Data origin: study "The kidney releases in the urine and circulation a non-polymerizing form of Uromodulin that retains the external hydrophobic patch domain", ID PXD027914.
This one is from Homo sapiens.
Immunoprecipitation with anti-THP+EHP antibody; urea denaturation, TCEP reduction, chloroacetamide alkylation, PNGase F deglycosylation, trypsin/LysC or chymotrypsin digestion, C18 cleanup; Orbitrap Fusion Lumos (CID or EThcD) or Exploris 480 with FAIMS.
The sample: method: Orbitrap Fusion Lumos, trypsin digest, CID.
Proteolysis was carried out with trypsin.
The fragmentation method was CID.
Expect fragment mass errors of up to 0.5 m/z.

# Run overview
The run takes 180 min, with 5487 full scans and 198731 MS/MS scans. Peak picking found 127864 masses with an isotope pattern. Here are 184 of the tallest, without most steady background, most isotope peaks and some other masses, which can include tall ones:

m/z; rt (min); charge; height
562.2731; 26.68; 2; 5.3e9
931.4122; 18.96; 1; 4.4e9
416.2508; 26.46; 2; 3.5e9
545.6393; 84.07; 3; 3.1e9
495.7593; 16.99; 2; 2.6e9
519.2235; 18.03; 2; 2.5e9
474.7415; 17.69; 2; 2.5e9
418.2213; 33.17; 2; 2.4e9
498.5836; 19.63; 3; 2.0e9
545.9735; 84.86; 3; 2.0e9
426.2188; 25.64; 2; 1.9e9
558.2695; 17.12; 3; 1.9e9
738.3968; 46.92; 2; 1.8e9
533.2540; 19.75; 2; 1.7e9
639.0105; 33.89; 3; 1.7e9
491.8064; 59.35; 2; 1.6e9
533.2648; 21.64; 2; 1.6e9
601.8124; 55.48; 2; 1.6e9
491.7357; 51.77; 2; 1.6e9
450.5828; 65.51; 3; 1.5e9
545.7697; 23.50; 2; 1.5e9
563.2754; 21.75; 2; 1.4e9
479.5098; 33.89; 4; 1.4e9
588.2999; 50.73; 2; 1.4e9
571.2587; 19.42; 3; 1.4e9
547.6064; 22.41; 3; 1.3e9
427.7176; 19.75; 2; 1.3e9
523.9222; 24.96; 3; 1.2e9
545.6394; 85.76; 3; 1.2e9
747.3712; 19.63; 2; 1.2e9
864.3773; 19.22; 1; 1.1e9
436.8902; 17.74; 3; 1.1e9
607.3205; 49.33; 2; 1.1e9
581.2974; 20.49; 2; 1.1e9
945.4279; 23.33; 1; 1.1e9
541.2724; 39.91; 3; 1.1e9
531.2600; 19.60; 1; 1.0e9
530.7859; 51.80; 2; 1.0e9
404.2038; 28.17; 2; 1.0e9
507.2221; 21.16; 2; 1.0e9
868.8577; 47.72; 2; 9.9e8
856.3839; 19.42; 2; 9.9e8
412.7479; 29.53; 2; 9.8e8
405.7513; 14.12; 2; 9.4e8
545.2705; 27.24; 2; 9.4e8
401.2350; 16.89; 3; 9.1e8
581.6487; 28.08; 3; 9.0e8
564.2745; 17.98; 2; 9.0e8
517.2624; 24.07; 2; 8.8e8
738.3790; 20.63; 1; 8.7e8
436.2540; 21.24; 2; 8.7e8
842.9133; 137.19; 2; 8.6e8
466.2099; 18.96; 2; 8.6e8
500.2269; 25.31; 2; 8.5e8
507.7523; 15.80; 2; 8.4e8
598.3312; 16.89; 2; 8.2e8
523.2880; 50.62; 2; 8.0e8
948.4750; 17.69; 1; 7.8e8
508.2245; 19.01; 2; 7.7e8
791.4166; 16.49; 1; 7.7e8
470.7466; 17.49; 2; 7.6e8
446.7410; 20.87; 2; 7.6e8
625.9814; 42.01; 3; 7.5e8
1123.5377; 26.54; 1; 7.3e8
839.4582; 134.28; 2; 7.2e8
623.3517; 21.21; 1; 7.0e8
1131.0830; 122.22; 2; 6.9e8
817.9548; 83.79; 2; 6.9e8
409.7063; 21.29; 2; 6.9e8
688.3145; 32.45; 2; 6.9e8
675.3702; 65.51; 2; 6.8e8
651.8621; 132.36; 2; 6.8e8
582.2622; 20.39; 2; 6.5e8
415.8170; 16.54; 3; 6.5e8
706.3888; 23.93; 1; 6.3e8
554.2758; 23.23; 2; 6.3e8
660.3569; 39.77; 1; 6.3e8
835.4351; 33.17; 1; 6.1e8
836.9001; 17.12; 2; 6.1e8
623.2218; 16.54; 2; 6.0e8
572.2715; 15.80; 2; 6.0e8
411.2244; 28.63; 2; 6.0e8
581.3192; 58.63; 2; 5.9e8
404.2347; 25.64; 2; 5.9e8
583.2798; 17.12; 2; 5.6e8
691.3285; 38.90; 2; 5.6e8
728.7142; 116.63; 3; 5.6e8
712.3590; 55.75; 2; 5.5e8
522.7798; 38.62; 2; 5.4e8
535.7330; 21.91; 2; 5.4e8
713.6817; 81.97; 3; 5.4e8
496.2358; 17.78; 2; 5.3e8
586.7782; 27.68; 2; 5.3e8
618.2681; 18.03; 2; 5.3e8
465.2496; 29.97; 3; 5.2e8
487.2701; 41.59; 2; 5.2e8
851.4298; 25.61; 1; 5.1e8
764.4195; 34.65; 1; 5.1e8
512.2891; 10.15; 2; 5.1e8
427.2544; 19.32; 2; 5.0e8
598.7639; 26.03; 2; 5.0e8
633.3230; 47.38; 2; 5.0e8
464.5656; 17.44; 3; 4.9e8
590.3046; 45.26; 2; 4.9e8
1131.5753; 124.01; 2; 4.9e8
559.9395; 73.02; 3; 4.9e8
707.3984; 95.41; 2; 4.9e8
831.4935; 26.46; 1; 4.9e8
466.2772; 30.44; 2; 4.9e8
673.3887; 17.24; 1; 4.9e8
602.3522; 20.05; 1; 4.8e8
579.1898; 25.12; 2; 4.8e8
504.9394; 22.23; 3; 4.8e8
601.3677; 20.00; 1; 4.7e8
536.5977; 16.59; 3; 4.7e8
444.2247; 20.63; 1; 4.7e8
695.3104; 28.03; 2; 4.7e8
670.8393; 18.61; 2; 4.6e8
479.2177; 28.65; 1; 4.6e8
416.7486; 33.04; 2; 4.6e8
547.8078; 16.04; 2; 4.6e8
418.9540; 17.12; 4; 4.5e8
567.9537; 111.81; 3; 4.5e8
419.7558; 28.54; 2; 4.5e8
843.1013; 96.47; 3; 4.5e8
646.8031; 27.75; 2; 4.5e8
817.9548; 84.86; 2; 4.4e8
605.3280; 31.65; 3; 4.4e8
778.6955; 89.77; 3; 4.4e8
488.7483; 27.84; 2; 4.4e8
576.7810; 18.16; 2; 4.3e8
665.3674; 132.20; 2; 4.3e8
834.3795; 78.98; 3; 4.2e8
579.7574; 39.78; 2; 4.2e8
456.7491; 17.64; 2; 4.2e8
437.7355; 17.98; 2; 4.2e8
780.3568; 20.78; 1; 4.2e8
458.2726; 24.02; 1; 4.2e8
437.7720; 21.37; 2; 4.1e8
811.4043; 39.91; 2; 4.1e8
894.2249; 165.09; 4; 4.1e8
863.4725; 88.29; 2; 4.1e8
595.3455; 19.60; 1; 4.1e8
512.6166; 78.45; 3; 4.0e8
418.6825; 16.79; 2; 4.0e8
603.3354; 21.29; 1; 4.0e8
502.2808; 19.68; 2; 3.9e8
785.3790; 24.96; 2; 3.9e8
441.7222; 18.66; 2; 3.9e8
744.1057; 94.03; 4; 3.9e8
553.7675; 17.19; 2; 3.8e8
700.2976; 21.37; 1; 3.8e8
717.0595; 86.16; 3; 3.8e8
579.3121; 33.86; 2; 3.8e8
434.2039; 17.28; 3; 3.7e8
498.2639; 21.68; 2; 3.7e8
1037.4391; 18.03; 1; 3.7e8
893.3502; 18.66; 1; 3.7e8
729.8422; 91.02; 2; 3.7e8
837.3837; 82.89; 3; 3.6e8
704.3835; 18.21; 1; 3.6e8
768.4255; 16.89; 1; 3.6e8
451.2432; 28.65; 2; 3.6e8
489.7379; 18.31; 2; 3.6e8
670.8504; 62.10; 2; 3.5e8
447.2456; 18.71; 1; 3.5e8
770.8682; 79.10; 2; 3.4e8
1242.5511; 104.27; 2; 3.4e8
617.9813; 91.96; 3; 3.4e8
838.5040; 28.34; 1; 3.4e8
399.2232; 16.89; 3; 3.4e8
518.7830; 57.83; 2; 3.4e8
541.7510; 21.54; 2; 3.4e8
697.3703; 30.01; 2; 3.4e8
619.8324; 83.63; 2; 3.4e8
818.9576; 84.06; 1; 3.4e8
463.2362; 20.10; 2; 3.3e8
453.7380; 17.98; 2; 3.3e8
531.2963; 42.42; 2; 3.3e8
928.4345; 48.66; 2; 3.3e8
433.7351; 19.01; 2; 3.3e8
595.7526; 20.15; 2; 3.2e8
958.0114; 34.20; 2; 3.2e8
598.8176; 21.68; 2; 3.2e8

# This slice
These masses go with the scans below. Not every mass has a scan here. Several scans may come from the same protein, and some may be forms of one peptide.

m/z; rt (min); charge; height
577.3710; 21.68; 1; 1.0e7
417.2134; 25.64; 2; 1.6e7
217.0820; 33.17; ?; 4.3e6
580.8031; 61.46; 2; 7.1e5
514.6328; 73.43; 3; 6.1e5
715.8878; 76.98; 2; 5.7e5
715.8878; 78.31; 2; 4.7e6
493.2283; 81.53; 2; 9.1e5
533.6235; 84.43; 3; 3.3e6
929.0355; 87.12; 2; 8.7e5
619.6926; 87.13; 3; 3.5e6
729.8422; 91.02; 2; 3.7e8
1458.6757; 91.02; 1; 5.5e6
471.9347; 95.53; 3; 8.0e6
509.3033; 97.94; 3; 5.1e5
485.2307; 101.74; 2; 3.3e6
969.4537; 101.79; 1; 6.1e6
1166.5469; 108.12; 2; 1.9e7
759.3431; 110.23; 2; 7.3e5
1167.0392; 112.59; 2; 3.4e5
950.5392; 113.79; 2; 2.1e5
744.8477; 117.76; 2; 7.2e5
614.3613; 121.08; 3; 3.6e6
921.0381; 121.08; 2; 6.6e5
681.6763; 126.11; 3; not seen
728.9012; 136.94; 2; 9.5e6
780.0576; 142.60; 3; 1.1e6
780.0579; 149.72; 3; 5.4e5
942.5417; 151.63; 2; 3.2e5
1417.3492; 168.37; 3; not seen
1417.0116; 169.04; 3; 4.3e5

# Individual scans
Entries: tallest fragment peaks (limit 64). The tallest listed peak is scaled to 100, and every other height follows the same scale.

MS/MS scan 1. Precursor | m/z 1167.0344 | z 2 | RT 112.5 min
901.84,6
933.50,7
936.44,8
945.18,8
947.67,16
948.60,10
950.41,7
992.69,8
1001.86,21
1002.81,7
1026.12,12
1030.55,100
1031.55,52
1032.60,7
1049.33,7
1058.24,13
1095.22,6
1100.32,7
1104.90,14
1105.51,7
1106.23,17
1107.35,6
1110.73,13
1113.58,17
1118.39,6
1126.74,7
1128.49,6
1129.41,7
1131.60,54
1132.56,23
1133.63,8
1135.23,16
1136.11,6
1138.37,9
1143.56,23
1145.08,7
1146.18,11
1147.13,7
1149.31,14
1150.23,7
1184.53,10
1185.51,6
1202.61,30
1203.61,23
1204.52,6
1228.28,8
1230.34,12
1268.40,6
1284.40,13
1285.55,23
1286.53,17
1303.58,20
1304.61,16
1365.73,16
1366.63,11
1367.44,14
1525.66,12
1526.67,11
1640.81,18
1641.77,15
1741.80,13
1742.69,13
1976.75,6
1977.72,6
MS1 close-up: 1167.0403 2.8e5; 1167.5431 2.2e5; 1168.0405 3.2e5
Peak annotations: y9 933.50, y10 1030.55, y11 1131.60, y13 1365.73, y14 1525.66, y15 1640.81, y16 1741.80, y17^2 945.18, y19^2 1058.24, b11 1303.58, b18 1976.75, b8-H2O 950.41, b10-H2O 1184.53, b11-H2O 1285.55, b9-H2O or y11-H2O 1113.58, y12 or b10 1202.61, y10 M+1 1031.55, y11 M+1 1132.56, b11-H2O M+1 1286.53, b11 M+1 1304.61, y13 M+1 1366.63, y14 M+1 1526.67, y15 M+1 1641.77, y16 M+1 1742.69, b18 M+1 1977.72
Likeliest peptide: FALLM(+15.99)TN(+0.98)C(+57.02)YATPSSN(+0.98)ATDPLK, probability 0.80

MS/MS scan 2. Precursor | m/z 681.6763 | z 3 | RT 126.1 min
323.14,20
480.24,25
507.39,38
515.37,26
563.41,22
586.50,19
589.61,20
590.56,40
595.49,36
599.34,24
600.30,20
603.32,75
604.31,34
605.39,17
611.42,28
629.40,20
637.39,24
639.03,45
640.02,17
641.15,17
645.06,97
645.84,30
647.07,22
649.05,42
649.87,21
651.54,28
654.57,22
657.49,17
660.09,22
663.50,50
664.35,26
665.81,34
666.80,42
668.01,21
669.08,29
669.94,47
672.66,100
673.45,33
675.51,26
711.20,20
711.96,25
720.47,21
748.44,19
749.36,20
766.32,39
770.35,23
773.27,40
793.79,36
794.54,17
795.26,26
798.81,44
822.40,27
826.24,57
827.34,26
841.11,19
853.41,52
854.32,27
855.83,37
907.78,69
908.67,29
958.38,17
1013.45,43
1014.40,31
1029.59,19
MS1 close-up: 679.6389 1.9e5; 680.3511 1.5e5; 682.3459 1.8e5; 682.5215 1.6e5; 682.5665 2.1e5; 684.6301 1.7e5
Peak annotations: y5 603.32, y6 766.32, y7 853.41, y8 1013.45, y8^2 507.39, y13^2 793.79, y15^2 907.78, b8 958.38, b8^2 480.24, b9 1029.59, b9^2 515.37, b10^2 595.49, b11^2 639.03, b12^2 720.47, y6-H2O 748.44, y6-NH3 749.36, prec-H2O^3 675.51, y5 M+1 604.31, y7 M+1 854.32, y8 M+1 1014.40
Likeliest peptide: DLNIKINFAC(+57.02)SYPLDMK with an M+1 precursor, probability 0.99

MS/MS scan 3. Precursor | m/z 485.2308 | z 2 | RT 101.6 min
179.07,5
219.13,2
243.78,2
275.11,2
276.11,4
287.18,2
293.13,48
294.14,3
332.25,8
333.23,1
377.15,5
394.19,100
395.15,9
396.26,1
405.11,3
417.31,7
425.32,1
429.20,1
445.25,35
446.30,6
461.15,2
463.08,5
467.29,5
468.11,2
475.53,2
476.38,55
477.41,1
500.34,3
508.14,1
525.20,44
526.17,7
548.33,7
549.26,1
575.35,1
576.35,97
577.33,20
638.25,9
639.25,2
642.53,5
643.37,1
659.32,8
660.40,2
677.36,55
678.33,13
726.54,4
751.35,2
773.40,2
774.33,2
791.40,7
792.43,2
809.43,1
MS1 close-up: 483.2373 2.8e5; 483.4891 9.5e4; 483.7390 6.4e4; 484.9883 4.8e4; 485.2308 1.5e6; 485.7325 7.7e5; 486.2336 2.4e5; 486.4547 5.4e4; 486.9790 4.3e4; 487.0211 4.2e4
Peak annotations: y1 179.07, y2 293.13, y3 394.19, y4 525.20, y5 638.25, b2 219.13, b3 332.25, b4 445.25, b5 576.35, b6 677.36, b7 791.40, y2-NH3 276.11, y3-NH3 377.15, b6-H2O 659.32, a4 417.31, a5 548.33, prec-H2O^2 476.38, y3 M+1 395.15, b4 M+1 446.30, y4 M+1 526.17, b5 M+1 577.33, y5 M+1 639.25, b6-H2O M+1 660.40, b6 M+1 678.33, b7 M+1 792.43
Likeliest peptide: FALLMTNC(+57.02), probability 0.99

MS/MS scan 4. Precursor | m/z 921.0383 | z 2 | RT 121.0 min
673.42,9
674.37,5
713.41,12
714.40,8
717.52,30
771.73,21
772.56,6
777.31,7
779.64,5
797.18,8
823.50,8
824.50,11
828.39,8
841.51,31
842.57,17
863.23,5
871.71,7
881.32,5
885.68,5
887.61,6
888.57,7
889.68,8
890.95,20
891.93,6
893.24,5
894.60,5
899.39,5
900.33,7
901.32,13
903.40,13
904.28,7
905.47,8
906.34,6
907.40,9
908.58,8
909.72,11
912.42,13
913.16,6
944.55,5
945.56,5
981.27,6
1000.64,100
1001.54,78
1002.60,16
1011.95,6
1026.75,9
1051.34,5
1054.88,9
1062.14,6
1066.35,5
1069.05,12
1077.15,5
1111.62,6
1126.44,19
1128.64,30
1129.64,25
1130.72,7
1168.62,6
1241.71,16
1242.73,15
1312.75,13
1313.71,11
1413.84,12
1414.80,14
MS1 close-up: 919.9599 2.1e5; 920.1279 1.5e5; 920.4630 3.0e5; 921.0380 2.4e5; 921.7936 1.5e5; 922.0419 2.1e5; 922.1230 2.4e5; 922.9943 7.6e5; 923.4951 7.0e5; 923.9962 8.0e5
Peak annotations: y6 673.42, y8 903.40, y9 1000.64, y10 1128.64, y11 1241.71, y12 1312.75, y13 1413.84, y14^2 771.73, y16^2 871.71, b7 713.41, b8 841.51, b11 1168.62, y10-NH3 1111.62, b8-H2O 823.50, b8-NH3 824.50, b8 M+1 842.57, y8 M+1 904.28, y9 M+1 1001.54, y10 M+1 1129.64, y11 M+1 1242.73, y12 M+1 1313.71
Likeliest peptide: VSLKTALQPMVSALNIR, probability 0.99

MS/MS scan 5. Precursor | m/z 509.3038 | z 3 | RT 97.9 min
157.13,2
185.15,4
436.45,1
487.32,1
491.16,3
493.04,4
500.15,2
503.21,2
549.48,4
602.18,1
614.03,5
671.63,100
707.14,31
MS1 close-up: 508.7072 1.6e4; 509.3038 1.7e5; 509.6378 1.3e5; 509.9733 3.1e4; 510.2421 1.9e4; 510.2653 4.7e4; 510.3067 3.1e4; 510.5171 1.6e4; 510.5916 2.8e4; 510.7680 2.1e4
Peak annotations: y4 487.32, y8^2 493.04, y9^2 549.48, y10^2 614.03, y11^2 671.63, y12^2 707.14, b2 185.15, a2 157.13
Likeliest peptide: LADEIIIRDLNIK, probability 0.99

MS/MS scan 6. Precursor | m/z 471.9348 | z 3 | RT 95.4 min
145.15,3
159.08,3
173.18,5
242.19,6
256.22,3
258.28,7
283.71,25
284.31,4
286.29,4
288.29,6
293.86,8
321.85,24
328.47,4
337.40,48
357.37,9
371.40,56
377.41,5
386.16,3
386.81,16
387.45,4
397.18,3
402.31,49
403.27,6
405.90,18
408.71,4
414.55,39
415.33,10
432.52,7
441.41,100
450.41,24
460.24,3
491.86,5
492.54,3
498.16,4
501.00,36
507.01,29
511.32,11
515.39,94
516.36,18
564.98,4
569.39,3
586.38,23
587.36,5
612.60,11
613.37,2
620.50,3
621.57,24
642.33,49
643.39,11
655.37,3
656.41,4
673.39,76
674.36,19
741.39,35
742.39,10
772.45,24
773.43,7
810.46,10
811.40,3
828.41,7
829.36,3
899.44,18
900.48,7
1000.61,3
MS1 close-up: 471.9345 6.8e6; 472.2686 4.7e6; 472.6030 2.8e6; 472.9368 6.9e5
Compared with scan 4, the neutral mass is about 427.28 Da lighter. Recurring here: that scan's y6 and y9. Shifted by that mass: that scan's b7 to 286.29 (b3 here), b11 to 741.39 (b7 here).
Peak annotations: y2 288.29, y3 402.31, y4 515.39, y5 586.38, y6 673.39, y6^2 337.40, y7 772.45, y7^2 386.81, y9 1000.61, y9^2 501.00, y10^2 564.98, y11^2 621.57, b2 173.18, b3 286.29, b5 511.32, b6 642.33, b6^2 321.85, b7 741.39, b7^2 371.40, b8 828.41, b8^2 414.55, b9 899.44, b9^2 450.41, b10^2 507.01, b12^2 620.50, y5-NH3 569.39, y6-H2O 655.37, y11-H2O^2 612.60, b4-NH3 397.18, b8-H2O 810.46, b8-H2O^2 405.90, b9-H2O^2 441.41, a2 145.15, y3 M+1 403.27, y4 M+1 516.36, y5 M+1 587.36, b6 M+1 643.39, y6 M+1 674.36, b7 M+1 742.39, y7 M+1 773.43, b8 M+1 829.36, b9 M+1 900.48
Likeliest peptide: TALQPMVSALNIR, probability 0.99

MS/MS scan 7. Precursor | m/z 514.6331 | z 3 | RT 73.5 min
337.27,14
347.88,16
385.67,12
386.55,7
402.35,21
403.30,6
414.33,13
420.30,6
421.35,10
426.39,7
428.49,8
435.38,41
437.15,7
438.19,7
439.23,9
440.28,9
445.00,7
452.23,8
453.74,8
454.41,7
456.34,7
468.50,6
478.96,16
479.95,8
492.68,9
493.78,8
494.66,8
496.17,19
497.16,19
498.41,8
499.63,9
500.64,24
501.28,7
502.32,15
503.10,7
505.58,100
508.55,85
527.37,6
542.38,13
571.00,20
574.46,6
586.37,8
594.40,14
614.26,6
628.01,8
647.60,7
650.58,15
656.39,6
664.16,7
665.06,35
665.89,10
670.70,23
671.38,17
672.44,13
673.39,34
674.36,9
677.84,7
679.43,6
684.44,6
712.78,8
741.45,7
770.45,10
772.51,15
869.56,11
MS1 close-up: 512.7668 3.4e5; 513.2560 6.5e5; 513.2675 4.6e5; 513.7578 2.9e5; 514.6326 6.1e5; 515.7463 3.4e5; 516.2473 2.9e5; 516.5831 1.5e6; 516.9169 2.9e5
Relative to scan 6, the neutral mass is about 128.09 Da heavier. The peaks in common include scan 6's y3, y5, y6, y6^2 and y7. Moved by the same mass, divided by the ion's charge: that scan's b3 to 414.33 (b4 here), b6 to 770.45 (b7 here), b6^2 to 385.67 (b7^2 here), b7 to 869.56 (b8 here), b7^2 to 435.38 (b8^2 here).
Peak annotations: y3 402.35, y5 586.37, y6 673.39, y6^2 337.27, y7 772.51, b4 414.33, b5 542.38, b7 770.45, b7^2 385.67, b8 869.56, b8^2 435.38, b9^2 478.96, b11^2 571.00, b12^2 628.01, b13^2 684.44, y6-NH3 656.39, b10-H2O^2 505.58, prec-H2O^3 508.55, y3 M+1 403.30, y6 M+1 674.36
Likeliest peptide: KTALQPMVSALNIR, probability 0.99

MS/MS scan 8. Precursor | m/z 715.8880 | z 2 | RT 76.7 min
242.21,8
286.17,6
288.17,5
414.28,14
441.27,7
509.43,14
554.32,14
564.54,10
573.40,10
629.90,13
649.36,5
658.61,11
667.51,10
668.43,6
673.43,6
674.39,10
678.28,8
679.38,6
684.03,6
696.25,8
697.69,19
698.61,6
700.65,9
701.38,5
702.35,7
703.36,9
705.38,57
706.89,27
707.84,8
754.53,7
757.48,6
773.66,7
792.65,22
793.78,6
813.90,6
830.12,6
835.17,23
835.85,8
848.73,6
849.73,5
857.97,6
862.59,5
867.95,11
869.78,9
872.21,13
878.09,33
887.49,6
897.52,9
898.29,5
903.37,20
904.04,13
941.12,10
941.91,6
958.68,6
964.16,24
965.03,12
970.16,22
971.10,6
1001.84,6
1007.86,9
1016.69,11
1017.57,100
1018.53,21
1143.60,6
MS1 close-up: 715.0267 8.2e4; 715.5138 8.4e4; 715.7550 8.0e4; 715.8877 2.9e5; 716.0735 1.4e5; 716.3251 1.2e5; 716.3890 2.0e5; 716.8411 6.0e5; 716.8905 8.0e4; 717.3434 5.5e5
Against scan 6, this peptide measures about 16.98 Da heavier. Shared peaks include that scan's b3 and y2. Shifted by that mass, divided by the ion's charge: scan 6's y9 to 1017.57, y9^2 to 509.43, y10^2 to 573.40, y11^2 to 629.90.
Peak annotations: y2 288.17, y6 674.39, y7 773.66, y9 1017.57, y9^2 509.43, y10^2 573.40, y11^2 629.90, b3 286.17, b4 414.28, b7 757.48, b11 1143.60, b9-H2O 897.52, a9 887.49, prec-H2O^2 706.89, y9 M+1 1018.53
Likeliest peptide: TALQPM(+15.99)VSALN(+0.98)IR, probability 0.90; alternatively TALQP(+15.99)MVSALN(+0.98)IR, probability 0.05
Localization is not certain.

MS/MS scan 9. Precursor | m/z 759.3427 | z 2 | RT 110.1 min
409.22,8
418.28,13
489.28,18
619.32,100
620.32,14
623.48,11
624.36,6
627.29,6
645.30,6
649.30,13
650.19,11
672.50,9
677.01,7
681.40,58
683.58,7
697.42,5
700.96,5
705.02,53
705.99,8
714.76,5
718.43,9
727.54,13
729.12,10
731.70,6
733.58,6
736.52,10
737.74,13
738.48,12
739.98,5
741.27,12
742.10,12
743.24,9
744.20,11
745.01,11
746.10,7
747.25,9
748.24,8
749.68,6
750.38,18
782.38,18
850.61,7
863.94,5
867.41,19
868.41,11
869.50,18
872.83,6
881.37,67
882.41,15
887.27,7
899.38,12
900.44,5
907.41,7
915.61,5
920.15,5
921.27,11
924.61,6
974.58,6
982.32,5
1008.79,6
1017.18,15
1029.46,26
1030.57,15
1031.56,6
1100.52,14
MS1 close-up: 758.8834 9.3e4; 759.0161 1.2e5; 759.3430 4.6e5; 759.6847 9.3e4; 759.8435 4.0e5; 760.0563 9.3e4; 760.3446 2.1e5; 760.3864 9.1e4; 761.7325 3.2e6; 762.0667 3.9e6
Peak annotations: y3 409.22, y5 619.32, y6 782.38, y7 869.50, y8 1029.46, y9 1100.52, y11^2 681.40, b3 418.28, b4 489.28, b5 649.30, b7 899.38, b7-H2O 881.37, prec-H2O^2 750.38, y5 M+1 620.32, b7 M+1 900.44, y8 M+1 1030.57
Likeliest peptide: (+43.01)-INFAC(+57.02)SYPLDM(+15.99)K, probability 0.85

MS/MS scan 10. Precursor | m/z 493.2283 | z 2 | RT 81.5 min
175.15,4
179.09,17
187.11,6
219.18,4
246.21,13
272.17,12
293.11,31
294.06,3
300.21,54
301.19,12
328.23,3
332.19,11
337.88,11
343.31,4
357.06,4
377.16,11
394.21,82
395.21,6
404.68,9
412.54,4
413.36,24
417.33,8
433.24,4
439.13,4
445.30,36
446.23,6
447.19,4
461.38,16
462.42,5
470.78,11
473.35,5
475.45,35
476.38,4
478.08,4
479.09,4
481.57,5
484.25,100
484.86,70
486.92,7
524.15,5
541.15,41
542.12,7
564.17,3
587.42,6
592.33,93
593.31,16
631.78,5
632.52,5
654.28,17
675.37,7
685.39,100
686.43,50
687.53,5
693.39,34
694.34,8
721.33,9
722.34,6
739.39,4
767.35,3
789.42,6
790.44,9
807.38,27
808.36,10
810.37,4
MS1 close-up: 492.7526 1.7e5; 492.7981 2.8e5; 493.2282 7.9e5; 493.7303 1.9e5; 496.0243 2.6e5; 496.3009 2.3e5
Relative to scan 3, the neutral mass is about 16.00 Da heavier. Recurring here: that scan's b2, b3, b4, y1, y2 and y3. Shifted by that mass: scan 3's b5 to 592.33, b6 to 693.39, b7 to 807.38, y4 to 541.15, y5 to 654.28.
Peak annotations: y1 179.09, y2 293.11, y3 394.21, y4 541.15, y5 654.28, y6 767.35, b2 219.18, b3 332.19, b4 445.30, b5 592.33, b6 693.39, b7 807.38, y3-NH3 377.16, y4-NH3 524.15, b6-H2O 675.37, b7-H2O 789.42, b7-NH3 790.44, a4 417.33, prec-H2O^2 484.25, y3 M+1 395.21, b4 M+1 446.23, y4 M+1 542.12, b5 M+1 593.31, b6 M+1 694.34, b7 M+1 808.36
Likeliest peptide: FALLM(+15.99)TNC(+57.02), probability 0.99

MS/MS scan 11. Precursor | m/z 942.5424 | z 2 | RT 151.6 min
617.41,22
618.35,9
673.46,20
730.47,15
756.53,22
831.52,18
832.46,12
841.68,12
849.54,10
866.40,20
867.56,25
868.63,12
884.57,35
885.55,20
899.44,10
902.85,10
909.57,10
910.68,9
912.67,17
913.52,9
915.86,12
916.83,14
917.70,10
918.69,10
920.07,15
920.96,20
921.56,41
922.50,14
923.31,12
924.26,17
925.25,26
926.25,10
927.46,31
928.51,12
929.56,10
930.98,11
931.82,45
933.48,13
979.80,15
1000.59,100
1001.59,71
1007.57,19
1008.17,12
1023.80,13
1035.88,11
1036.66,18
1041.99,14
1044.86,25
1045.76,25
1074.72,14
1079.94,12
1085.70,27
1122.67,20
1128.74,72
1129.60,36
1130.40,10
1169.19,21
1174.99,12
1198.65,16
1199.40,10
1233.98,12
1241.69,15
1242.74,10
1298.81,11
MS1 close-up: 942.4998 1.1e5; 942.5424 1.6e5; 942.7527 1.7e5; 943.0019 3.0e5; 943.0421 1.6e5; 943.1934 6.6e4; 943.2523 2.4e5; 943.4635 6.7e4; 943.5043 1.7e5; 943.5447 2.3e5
Peak annotations: no assignments
Likeliest peptide: no peptide assigned

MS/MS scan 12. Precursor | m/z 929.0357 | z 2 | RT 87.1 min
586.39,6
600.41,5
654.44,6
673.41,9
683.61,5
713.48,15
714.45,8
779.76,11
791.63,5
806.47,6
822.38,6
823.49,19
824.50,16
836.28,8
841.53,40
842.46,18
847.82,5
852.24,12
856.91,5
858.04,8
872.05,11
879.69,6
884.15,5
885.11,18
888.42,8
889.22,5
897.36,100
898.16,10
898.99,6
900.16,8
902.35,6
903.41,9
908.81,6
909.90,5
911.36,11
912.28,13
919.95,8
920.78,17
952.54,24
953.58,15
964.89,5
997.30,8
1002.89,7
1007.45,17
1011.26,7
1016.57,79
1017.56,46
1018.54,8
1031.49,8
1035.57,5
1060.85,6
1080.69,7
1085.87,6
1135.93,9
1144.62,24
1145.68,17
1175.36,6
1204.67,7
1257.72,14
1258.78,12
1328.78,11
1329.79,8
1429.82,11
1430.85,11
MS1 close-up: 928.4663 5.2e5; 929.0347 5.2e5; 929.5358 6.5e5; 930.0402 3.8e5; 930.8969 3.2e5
Against scan 4, this peptide measures about 15.99 Da heavier. The peaks in common include scan 4's b7, b8 and y6. Shifted by that mass: that scan's y9 to 1016.57, y10 to 1144.62, y11 to 1257.72, y12 to 1328.78, y13 to 1429.82.
Peak annotations: y5 586.39, y6 673.41, y9 1016.57, y10 1144.62, y11 1257.72, y12 1328.78, y13 1429.82, y14^2 779.76, y15^2 836.28, y16^2 879.69, b6 600.41, b7 713.48, b8 841.53, b8-H2O 823.49, b7 M+1 714.45, b8 M+1 842.46, y9 M+1 1017.56, y10 M+1 1145.68, y11 M+1 1258.78, y12 M+1 1329.79, y13 M+1 1430.85
Likeliest peptide: VSLKTALQPM(+15.99)VSALNIR, probability 0.99

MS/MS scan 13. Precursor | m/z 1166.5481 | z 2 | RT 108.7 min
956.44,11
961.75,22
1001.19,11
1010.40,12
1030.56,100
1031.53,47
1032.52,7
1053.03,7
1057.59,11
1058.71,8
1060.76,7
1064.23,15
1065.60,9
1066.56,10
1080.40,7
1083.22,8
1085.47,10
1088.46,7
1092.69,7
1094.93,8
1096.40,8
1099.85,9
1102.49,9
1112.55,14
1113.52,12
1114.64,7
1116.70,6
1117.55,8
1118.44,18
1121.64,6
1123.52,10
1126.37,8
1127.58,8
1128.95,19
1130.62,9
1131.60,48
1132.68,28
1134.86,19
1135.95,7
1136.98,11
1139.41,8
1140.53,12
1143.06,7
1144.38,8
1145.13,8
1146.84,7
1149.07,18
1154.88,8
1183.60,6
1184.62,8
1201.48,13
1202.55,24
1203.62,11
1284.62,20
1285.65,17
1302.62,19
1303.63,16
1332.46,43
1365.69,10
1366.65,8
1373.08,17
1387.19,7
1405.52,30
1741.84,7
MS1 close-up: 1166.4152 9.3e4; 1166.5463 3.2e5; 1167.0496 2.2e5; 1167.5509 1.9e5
Peak annotations: y10 1030.56, y11 1131.60, y12 1202.55, y13 1365.69, y18^2 1001.19, y19^2 1057.59, b9 1130.62, b10 1201.48, b11 1302.62, b9-H2O 1112.55, b10-H2O 1183.60, b11-H2O 1284.62, b16-H2O 1741.84, a9 1102.49, y10 M+1 1031.53, y11 M+1 1132.68, y12 M+1 1203.62, b11-H2O M+1 1285.65, b11 M+1 1303.63, y13 M+1 1366.65
Likeliest peptide: FALLM(+15.99)TNC(+57.02)YATPSSN(+0.98)ATDPLK, probability 0.75

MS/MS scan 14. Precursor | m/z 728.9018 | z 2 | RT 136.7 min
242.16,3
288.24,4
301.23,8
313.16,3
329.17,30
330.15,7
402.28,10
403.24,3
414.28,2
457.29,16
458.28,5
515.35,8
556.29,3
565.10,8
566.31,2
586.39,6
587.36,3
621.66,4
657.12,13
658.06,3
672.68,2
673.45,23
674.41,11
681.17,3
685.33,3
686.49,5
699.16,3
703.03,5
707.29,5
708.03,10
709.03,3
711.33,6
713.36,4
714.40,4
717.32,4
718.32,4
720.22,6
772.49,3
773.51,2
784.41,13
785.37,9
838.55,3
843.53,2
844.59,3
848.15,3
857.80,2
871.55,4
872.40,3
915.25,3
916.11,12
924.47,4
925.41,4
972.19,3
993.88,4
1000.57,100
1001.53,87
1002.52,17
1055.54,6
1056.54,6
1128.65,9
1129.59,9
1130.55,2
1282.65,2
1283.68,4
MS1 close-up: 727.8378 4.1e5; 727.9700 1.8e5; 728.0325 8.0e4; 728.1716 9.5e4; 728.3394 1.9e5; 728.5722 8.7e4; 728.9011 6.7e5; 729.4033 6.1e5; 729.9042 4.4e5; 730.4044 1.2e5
Against scan 6, this peptide measures about 43.01 Da heavier. Recurring here: scan 6's y2, y3, y4, y5, y6, y7, y9 and y10^2. Shifted by that mass: scan 6's b3 to 329.17, b6 to 685.33, b7 to 784.41, b8 to 871.55.
Peak annotations: y2 288.24, y3 402.28, y4 515.35, y5 586.39, y6 673.45, y7 772.49, y9 1000.57, y10 1128.65, y10^2 565.10, y12^2 657.12, b3 329.17, b4 457.29, b6 685.33, b7 784.41, b8 871.55, b10 1055.54, b12 1282.65, b9-H2O 924.47, b9-NH3 925.41, a3 301.23, y3 M+1 403.24, b4 M+1 458.28, y6 M+1 674.41, b8 M+1 872.40
Likeliest peptide: (+43.01)-TALQPMVSALNIR, probability 0.90

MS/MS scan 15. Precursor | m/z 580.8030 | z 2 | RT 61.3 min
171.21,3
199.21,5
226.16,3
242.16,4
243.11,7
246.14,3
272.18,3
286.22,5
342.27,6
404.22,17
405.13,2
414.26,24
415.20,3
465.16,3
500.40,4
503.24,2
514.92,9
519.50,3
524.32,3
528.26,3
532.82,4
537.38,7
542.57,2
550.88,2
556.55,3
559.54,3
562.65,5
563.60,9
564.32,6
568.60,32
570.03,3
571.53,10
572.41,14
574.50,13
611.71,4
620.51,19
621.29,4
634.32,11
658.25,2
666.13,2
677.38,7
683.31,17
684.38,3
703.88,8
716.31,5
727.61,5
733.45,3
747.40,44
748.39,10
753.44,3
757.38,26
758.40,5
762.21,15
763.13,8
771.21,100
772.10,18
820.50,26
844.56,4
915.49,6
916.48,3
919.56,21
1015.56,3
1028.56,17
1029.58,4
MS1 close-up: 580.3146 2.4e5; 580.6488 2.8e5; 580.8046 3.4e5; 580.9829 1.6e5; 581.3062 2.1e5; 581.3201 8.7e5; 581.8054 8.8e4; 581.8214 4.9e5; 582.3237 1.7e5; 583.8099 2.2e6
Relative to scan 8, the neutral mass is about 270.17 Da lighter. Recurring here: scan 8's b3, b4 and b7. Moved by the same mass: scan 8's y6 to 404.22 (y4 here), y7 to 503.24 (y5 here), y9 to 747.40 (y7 here).
Peak annotations: y2 246.14, y4 404.22, y5 503.24, y7 747.40, b3 286.22, b4 414.26, b6 658.25, b7 757.38, b8 844.56, b9 915.49, b10 1028.56, y4 M+1 405.13, b4 M+1 415.20, y7 M+1 748.39, b7 M+1 758.40, b9 M+1 916.48, b10 M+1 1029.58
Likeliest peptide: TALQPM(+15.99)VSALN, probability 0.85; alternatively TALQP(+15.99)MVSALN, probability 0.15
Localization is not certain.

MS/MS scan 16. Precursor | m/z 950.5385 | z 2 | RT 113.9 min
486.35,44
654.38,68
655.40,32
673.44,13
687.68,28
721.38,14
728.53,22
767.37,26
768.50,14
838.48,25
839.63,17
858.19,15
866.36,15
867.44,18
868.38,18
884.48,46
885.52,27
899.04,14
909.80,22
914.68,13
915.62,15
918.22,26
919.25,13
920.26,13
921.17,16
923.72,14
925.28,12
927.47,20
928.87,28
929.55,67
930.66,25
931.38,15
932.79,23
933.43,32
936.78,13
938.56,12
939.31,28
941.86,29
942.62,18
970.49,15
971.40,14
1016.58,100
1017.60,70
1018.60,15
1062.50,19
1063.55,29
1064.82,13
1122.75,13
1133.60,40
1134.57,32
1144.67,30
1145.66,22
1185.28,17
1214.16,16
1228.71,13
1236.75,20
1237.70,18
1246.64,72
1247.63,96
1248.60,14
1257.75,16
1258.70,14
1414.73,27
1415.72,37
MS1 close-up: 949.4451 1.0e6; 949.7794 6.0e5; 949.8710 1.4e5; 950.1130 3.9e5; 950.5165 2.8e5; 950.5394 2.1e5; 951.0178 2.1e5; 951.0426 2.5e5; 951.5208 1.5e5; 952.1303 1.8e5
Peak annotations: y6 673.44, y9 1016.58, y10 1144.67, y11 1257.75, b8 884.48, b8-NH3 867.44, a7 728.53, prec-H2O^2 941.86, b8 M+1 885.52, y9 M+1 1017.60, y10 M+1 1145.66, y11 M+1 1258.70
Likeliest peptide: (+43.01)-VSLKTALQPM(+15.99)VSALNIR, probability 0.30

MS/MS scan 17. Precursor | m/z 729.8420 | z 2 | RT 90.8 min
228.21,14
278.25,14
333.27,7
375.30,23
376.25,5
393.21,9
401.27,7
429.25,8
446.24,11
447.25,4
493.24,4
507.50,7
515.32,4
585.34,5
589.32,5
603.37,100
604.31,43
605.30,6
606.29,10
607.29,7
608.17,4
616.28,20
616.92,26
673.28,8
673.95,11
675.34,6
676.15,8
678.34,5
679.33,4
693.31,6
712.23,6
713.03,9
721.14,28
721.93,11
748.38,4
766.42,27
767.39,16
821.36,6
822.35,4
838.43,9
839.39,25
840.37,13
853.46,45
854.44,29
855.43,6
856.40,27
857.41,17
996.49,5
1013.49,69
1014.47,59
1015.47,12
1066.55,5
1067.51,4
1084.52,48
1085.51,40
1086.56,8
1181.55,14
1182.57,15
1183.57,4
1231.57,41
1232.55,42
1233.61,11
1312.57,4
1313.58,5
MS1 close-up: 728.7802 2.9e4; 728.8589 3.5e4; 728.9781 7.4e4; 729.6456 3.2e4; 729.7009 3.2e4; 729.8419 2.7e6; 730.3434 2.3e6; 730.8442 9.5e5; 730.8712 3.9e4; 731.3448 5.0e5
Peak annotations: y2 278.25, y3 393.21, y5 603.37, y6 766.42, y7 853.46, y8 1013.49, y8^2 507.50, y9 1084.52, y10 1231.57, y10^2 616.28, y11^2 673.28, b2 228.21, b3 375.30, b4 446.24, b5 606.29, b6 693.31, b7 856.40, b10 1181.55, b11 1312.57, y5-H2O 585.34, y6-H2O 748.38, y8-NH3 996.49, b4-NH3 429.25, b5-NH3 589.32, b6-H2O 675.34, b7-H2O 838.43, b7-NH3 839.39, prec-H2O^2 721.14, b4 M+1 447.25, y5 M+1 604.31, y6 M+1 767.39, b7-NH3 M+1 840.37, y7 M+1 854.44, b7 M+1 857.41, y9 M+1 1085.51
Likeliest peptide: INFAC(+57.02)SYPLDMK, probability 0.99

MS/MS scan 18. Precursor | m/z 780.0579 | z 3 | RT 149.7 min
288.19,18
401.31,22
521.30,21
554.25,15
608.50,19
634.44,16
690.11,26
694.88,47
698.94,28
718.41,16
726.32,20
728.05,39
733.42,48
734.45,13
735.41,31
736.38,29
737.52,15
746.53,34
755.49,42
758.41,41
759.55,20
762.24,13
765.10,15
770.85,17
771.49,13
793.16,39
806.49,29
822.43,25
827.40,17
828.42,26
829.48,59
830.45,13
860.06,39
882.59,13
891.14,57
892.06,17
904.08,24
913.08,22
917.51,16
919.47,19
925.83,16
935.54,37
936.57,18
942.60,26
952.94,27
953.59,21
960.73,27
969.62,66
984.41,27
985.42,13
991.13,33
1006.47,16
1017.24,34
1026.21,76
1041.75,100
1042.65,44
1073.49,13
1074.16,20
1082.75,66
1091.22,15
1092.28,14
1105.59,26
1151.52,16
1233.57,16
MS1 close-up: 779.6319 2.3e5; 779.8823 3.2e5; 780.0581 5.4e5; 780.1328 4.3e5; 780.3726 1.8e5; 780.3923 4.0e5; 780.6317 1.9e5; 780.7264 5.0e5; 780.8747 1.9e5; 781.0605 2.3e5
Peak annotations: y2 288.19, y3 401.31, y6 758.41, y7 829.48, y8 942.60, y9 1105.59, b5 554.25, b11 1233.57, b13^2 755.49, b16^2 913.08, b17^2 969.62, b18^2 1026.21, b19^2 1082.75, b11-H2O^2 608.50, b13-H2O^2 746.53, b16-H2O^2 904.08, b19-H2O^2 1073.49, b12^2 or y18^3 698.94, y6 M+1 759.55, y7 M+1 830.45
Likeliest peptide: N(+0.98)ETHATYSNTLYLADEIIIR, probability 0.55; alternatively NETHATYSN(+0.98)TLYLADEIIIR, probability 0.30
Localization is not certain.

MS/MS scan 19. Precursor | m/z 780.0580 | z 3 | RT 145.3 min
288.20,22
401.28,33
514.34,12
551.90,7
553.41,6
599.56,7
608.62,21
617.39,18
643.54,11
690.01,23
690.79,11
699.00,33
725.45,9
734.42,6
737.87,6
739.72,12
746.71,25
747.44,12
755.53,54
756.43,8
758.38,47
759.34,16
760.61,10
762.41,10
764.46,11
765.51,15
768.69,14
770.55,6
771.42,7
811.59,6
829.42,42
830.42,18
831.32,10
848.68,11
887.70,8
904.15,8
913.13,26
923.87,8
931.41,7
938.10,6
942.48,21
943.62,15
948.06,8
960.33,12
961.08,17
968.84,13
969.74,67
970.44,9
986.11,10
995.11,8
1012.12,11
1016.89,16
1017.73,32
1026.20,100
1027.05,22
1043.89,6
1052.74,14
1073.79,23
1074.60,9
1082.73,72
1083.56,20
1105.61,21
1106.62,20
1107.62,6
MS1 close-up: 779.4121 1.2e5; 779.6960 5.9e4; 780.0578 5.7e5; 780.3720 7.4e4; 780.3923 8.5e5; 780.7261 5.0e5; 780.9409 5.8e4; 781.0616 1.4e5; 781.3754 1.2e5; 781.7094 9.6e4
Peak annotations: y2 288.20, y3 401.28, y4 514.34, y6 758.38, y7 829.42, y8 942.48, y9 1105.61, y9^2 553.41, b11^2 617.39, b13^2 755.53, b15^2 848.68, b16^2 913.13, b17^2 969.74, b18^2 1026.20, b19^2 1082.73, b10-H2O^2 551.90, b12-H2O^2 690.01, b12^2 or y18^3 699.00, y6 M+1 759.34, y7 M+1 830.42, y8 M+1 943.62
Likeliest peptide: N(+0.98)ETHATYSNTLYLADEIIIR, probability 0.50; alternatively NETHATYSN(+0.98)TLYLADEIIIR, probability 0.45
Localization is not certain.

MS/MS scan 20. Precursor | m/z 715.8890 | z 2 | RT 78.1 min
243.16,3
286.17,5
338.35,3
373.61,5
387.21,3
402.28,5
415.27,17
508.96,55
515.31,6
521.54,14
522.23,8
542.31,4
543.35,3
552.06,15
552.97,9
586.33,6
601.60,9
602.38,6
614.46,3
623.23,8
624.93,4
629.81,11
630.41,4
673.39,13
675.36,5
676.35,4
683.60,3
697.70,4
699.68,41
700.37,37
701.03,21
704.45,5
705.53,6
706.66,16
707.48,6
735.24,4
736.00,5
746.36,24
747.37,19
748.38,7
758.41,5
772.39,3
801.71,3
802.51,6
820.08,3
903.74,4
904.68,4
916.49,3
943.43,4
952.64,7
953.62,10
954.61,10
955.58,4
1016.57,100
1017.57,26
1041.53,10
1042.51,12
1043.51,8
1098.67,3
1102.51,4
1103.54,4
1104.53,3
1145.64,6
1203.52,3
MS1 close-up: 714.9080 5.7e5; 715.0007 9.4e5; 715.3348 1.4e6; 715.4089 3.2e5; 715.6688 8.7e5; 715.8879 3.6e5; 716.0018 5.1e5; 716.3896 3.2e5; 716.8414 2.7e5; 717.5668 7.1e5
The same precursor as scan 8. A modification may sit on another residue here, which would move the fragments between the two sites. The peaks in common include that scan's b3, y9^2 and y11^2.
Peak annotations: y3 402.28, y4 515.31, y5 586.33, y6 673.39, y7 772.39, y9 1016.57, y9^2 508.96, y10 1145.64, y11^2 629.81, b3 286.17, b4 415.27, b7 758.41, b9 916.49, a4 387.21, prec-H2O^2 706.66, y9 M+1 1017.57
Likeliest peptide: TALQ(+0.98)PM(+15.99)VSALNIR, probability 0.98

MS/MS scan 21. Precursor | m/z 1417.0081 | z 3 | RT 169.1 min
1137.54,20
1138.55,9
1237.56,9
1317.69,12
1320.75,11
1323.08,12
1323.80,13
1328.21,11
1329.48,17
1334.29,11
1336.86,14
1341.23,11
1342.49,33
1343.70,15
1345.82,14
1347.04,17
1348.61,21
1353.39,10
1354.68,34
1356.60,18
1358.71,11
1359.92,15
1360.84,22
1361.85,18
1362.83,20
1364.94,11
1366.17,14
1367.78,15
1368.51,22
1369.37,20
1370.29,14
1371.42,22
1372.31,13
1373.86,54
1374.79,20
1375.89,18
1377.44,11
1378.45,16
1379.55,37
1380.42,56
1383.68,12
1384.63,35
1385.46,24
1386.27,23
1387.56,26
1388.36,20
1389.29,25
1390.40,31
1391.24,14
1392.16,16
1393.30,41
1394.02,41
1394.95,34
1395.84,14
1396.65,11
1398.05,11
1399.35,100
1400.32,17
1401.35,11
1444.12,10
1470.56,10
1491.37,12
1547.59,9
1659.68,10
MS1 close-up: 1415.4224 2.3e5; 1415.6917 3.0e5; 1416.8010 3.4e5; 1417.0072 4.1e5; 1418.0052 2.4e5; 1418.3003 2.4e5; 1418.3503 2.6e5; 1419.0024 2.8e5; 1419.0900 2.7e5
Peak annotations: no assignments
Likeliest peptide: not identified

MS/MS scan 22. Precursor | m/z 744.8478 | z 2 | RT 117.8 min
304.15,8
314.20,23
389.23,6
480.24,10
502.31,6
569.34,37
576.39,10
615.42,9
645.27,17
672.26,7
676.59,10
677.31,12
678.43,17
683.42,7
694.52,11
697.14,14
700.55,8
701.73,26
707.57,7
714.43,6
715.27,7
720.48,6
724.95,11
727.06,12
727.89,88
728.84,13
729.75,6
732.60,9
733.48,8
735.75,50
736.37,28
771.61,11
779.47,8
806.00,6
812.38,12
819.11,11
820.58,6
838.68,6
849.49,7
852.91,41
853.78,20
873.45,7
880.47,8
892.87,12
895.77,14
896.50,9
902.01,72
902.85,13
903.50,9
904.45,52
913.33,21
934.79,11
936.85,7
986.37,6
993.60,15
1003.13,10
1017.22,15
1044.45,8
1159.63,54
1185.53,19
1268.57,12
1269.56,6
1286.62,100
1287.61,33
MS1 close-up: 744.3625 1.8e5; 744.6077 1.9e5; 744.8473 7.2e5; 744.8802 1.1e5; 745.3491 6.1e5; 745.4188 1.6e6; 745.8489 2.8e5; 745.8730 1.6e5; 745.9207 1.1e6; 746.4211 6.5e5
Compared with scan 3, this peptide measures about 519.23 Da heavier. The peaks in common include that scan's b5 and b6. Moved by the same mass: scan 3's y2 to 812.38 (y7 here), y3 to 913.33 (y8 here), y4 to 1044.45 (y9 here).
Peak annotations: y7 812.38, y8 913.33, y9 1044.45, b5 576.39, b6 677.31, b10 1185.53, b11 1286.62, b3-H2O 314.20, b11-H2O 1268.57, prec-H2O^2 735.75, b11 M+1 1287.61
Likeliest peptide: FALLMTNC(+57.02)YATPS, probability 0.75

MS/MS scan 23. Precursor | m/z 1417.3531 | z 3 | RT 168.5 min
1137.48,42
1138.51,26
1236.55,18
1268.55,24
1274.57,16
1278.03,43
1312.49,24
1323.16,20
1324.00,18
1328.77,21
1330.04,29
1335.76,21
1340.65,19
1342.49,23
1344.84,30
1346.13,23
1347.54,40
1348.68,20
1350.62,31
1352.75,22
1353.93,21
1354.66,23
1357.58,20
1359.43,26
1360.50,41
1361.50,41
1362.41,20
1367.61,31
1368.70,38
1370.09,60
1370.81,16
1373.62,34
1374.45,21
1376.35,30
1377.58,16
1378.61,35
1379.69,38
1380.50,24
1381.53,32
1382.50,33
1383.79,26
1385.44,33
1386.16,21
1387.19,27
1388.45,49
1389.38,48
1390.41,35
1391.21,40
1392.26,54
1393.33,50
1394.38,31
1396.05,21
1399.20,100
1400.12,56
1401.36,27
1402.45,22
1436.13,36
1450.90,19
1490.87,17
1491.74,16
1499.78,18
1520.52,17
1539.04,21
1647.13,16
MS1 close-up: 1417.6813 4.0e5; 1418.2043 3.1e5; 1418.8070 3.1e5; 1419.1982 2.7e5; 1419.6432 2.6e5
Peak annotations: y11 1137.48, y12 1236.55, y26^2 1360.50, y28^2 1490.87, b11 1268.55, b25^2 1368.70, y11 M+1 1138.51
Likeliest peptide: MALFQTPSYTQPYQGSSVTLSTEAFLYVGTM(+15.99)LDGGDLSR with an M+2 precursor, probability 0.45

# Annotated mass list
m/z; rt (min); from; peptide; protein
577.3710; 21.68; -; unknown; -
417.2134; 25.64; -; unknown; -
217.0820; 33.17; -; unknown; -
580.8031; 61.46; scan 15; TALQPM(+15.99)VSALN (site uncertain); UMOD
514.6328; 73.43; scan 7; KTALQPMVSALNIR; UMOD
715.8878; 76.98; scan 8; TALQPM(+15.99)VSALN(+0.98)IR (site uncertain); UMOD
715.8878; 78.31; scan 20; TALQ(+0.98)PM(+15.99)VSALNIR; UMOD
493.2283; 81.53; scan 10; FALLM(+15.99)TNC(+57.02); UMOD
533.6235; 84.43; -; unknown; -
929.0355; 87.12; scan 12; VSLKTALQPM(+15.99)VSALNIR; UMOD
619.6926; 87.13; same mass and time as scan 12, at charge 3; VSLKTALQPM(+15.99)VSALNIR; UMOD
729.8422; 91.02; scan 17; INFAC(+57.02)SYPLDMK; UMOD
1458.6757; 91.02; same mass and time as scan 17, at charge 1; INFAC(+57.02)SYPLDMK; UMOD
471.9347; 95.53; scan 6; TALQPMVSALNIR; UMOD
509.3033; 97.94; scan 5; LADEIIIRDLNIK; UMOD
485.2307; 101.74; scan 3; FALLMTNC(+57.02); UMOD
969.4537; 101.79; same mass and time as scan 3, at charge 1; FALLMTNC(+57.02); UMOD
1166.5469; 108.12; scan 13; FALLM(+15.99)TNC(+57.02)YATPSSN(+0.98)ATDPLK (uncertain); UMOD, if the peptide is right
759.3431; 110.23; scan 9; (+43.01)-INFAC(+57.02)SYPLDM(+15.99)K; UMOD
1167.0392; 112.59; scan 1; FALLM(+15.99)TN(+0.98)C(+57.02)YATPSSN(+0.98)ATDPLK (uncertain); UMOD, if the peptide is right
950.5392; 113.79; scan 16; (+43.01)-VSLKTALQPM(+15.99)VSALNIR (only a guess); UMOD, if the peptide is right
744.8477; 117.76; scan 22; FALLMTNC(+57.02)YATPS (uncertain); UMOD, if the peptide is right
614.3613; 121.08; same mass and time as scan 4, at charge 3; VSLKTALQPMVSALNIR; UMOD
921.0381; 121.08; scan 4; VSLKTALQPMVSALNIR; UMOD
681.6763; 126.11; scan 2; DLNIKINFAC(+57.02)SYPLDMK with an M+1 precursor; UMOD
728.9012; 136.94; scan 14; (+43.01)-TALQPMVSALNIR; UMOD
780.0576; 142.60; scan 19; N(+0.98)ETHATYSNTLYLADEIIIR (site uncertain); UMOD
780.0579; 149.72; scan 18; N(+0.98)ETHATYSNTLYLADEIIIR (site uncertain); UMOD
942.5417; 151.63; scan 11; unknown; -
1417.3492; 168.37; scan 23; MALFQTPSYTQPYQGSSVTLSTEAFLYVGTM(+15.99)LDGGDLSR with an M+2 precursor (only a guess); UMOD, if the peptide is right
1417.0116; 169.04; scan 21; unknown; -

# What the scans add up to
- Scans 2, 3, 4, 5, 6, 7, 8, 9, 10, 12, 14, 15, 17, 18, 19 and 20: 9 peptides of Uromodulin (UMOD, P07911). These scans cover residues 396-449 and 499-506 of its 640 residues. Scans 1, 13, 16, 22 and 23 may belong here too.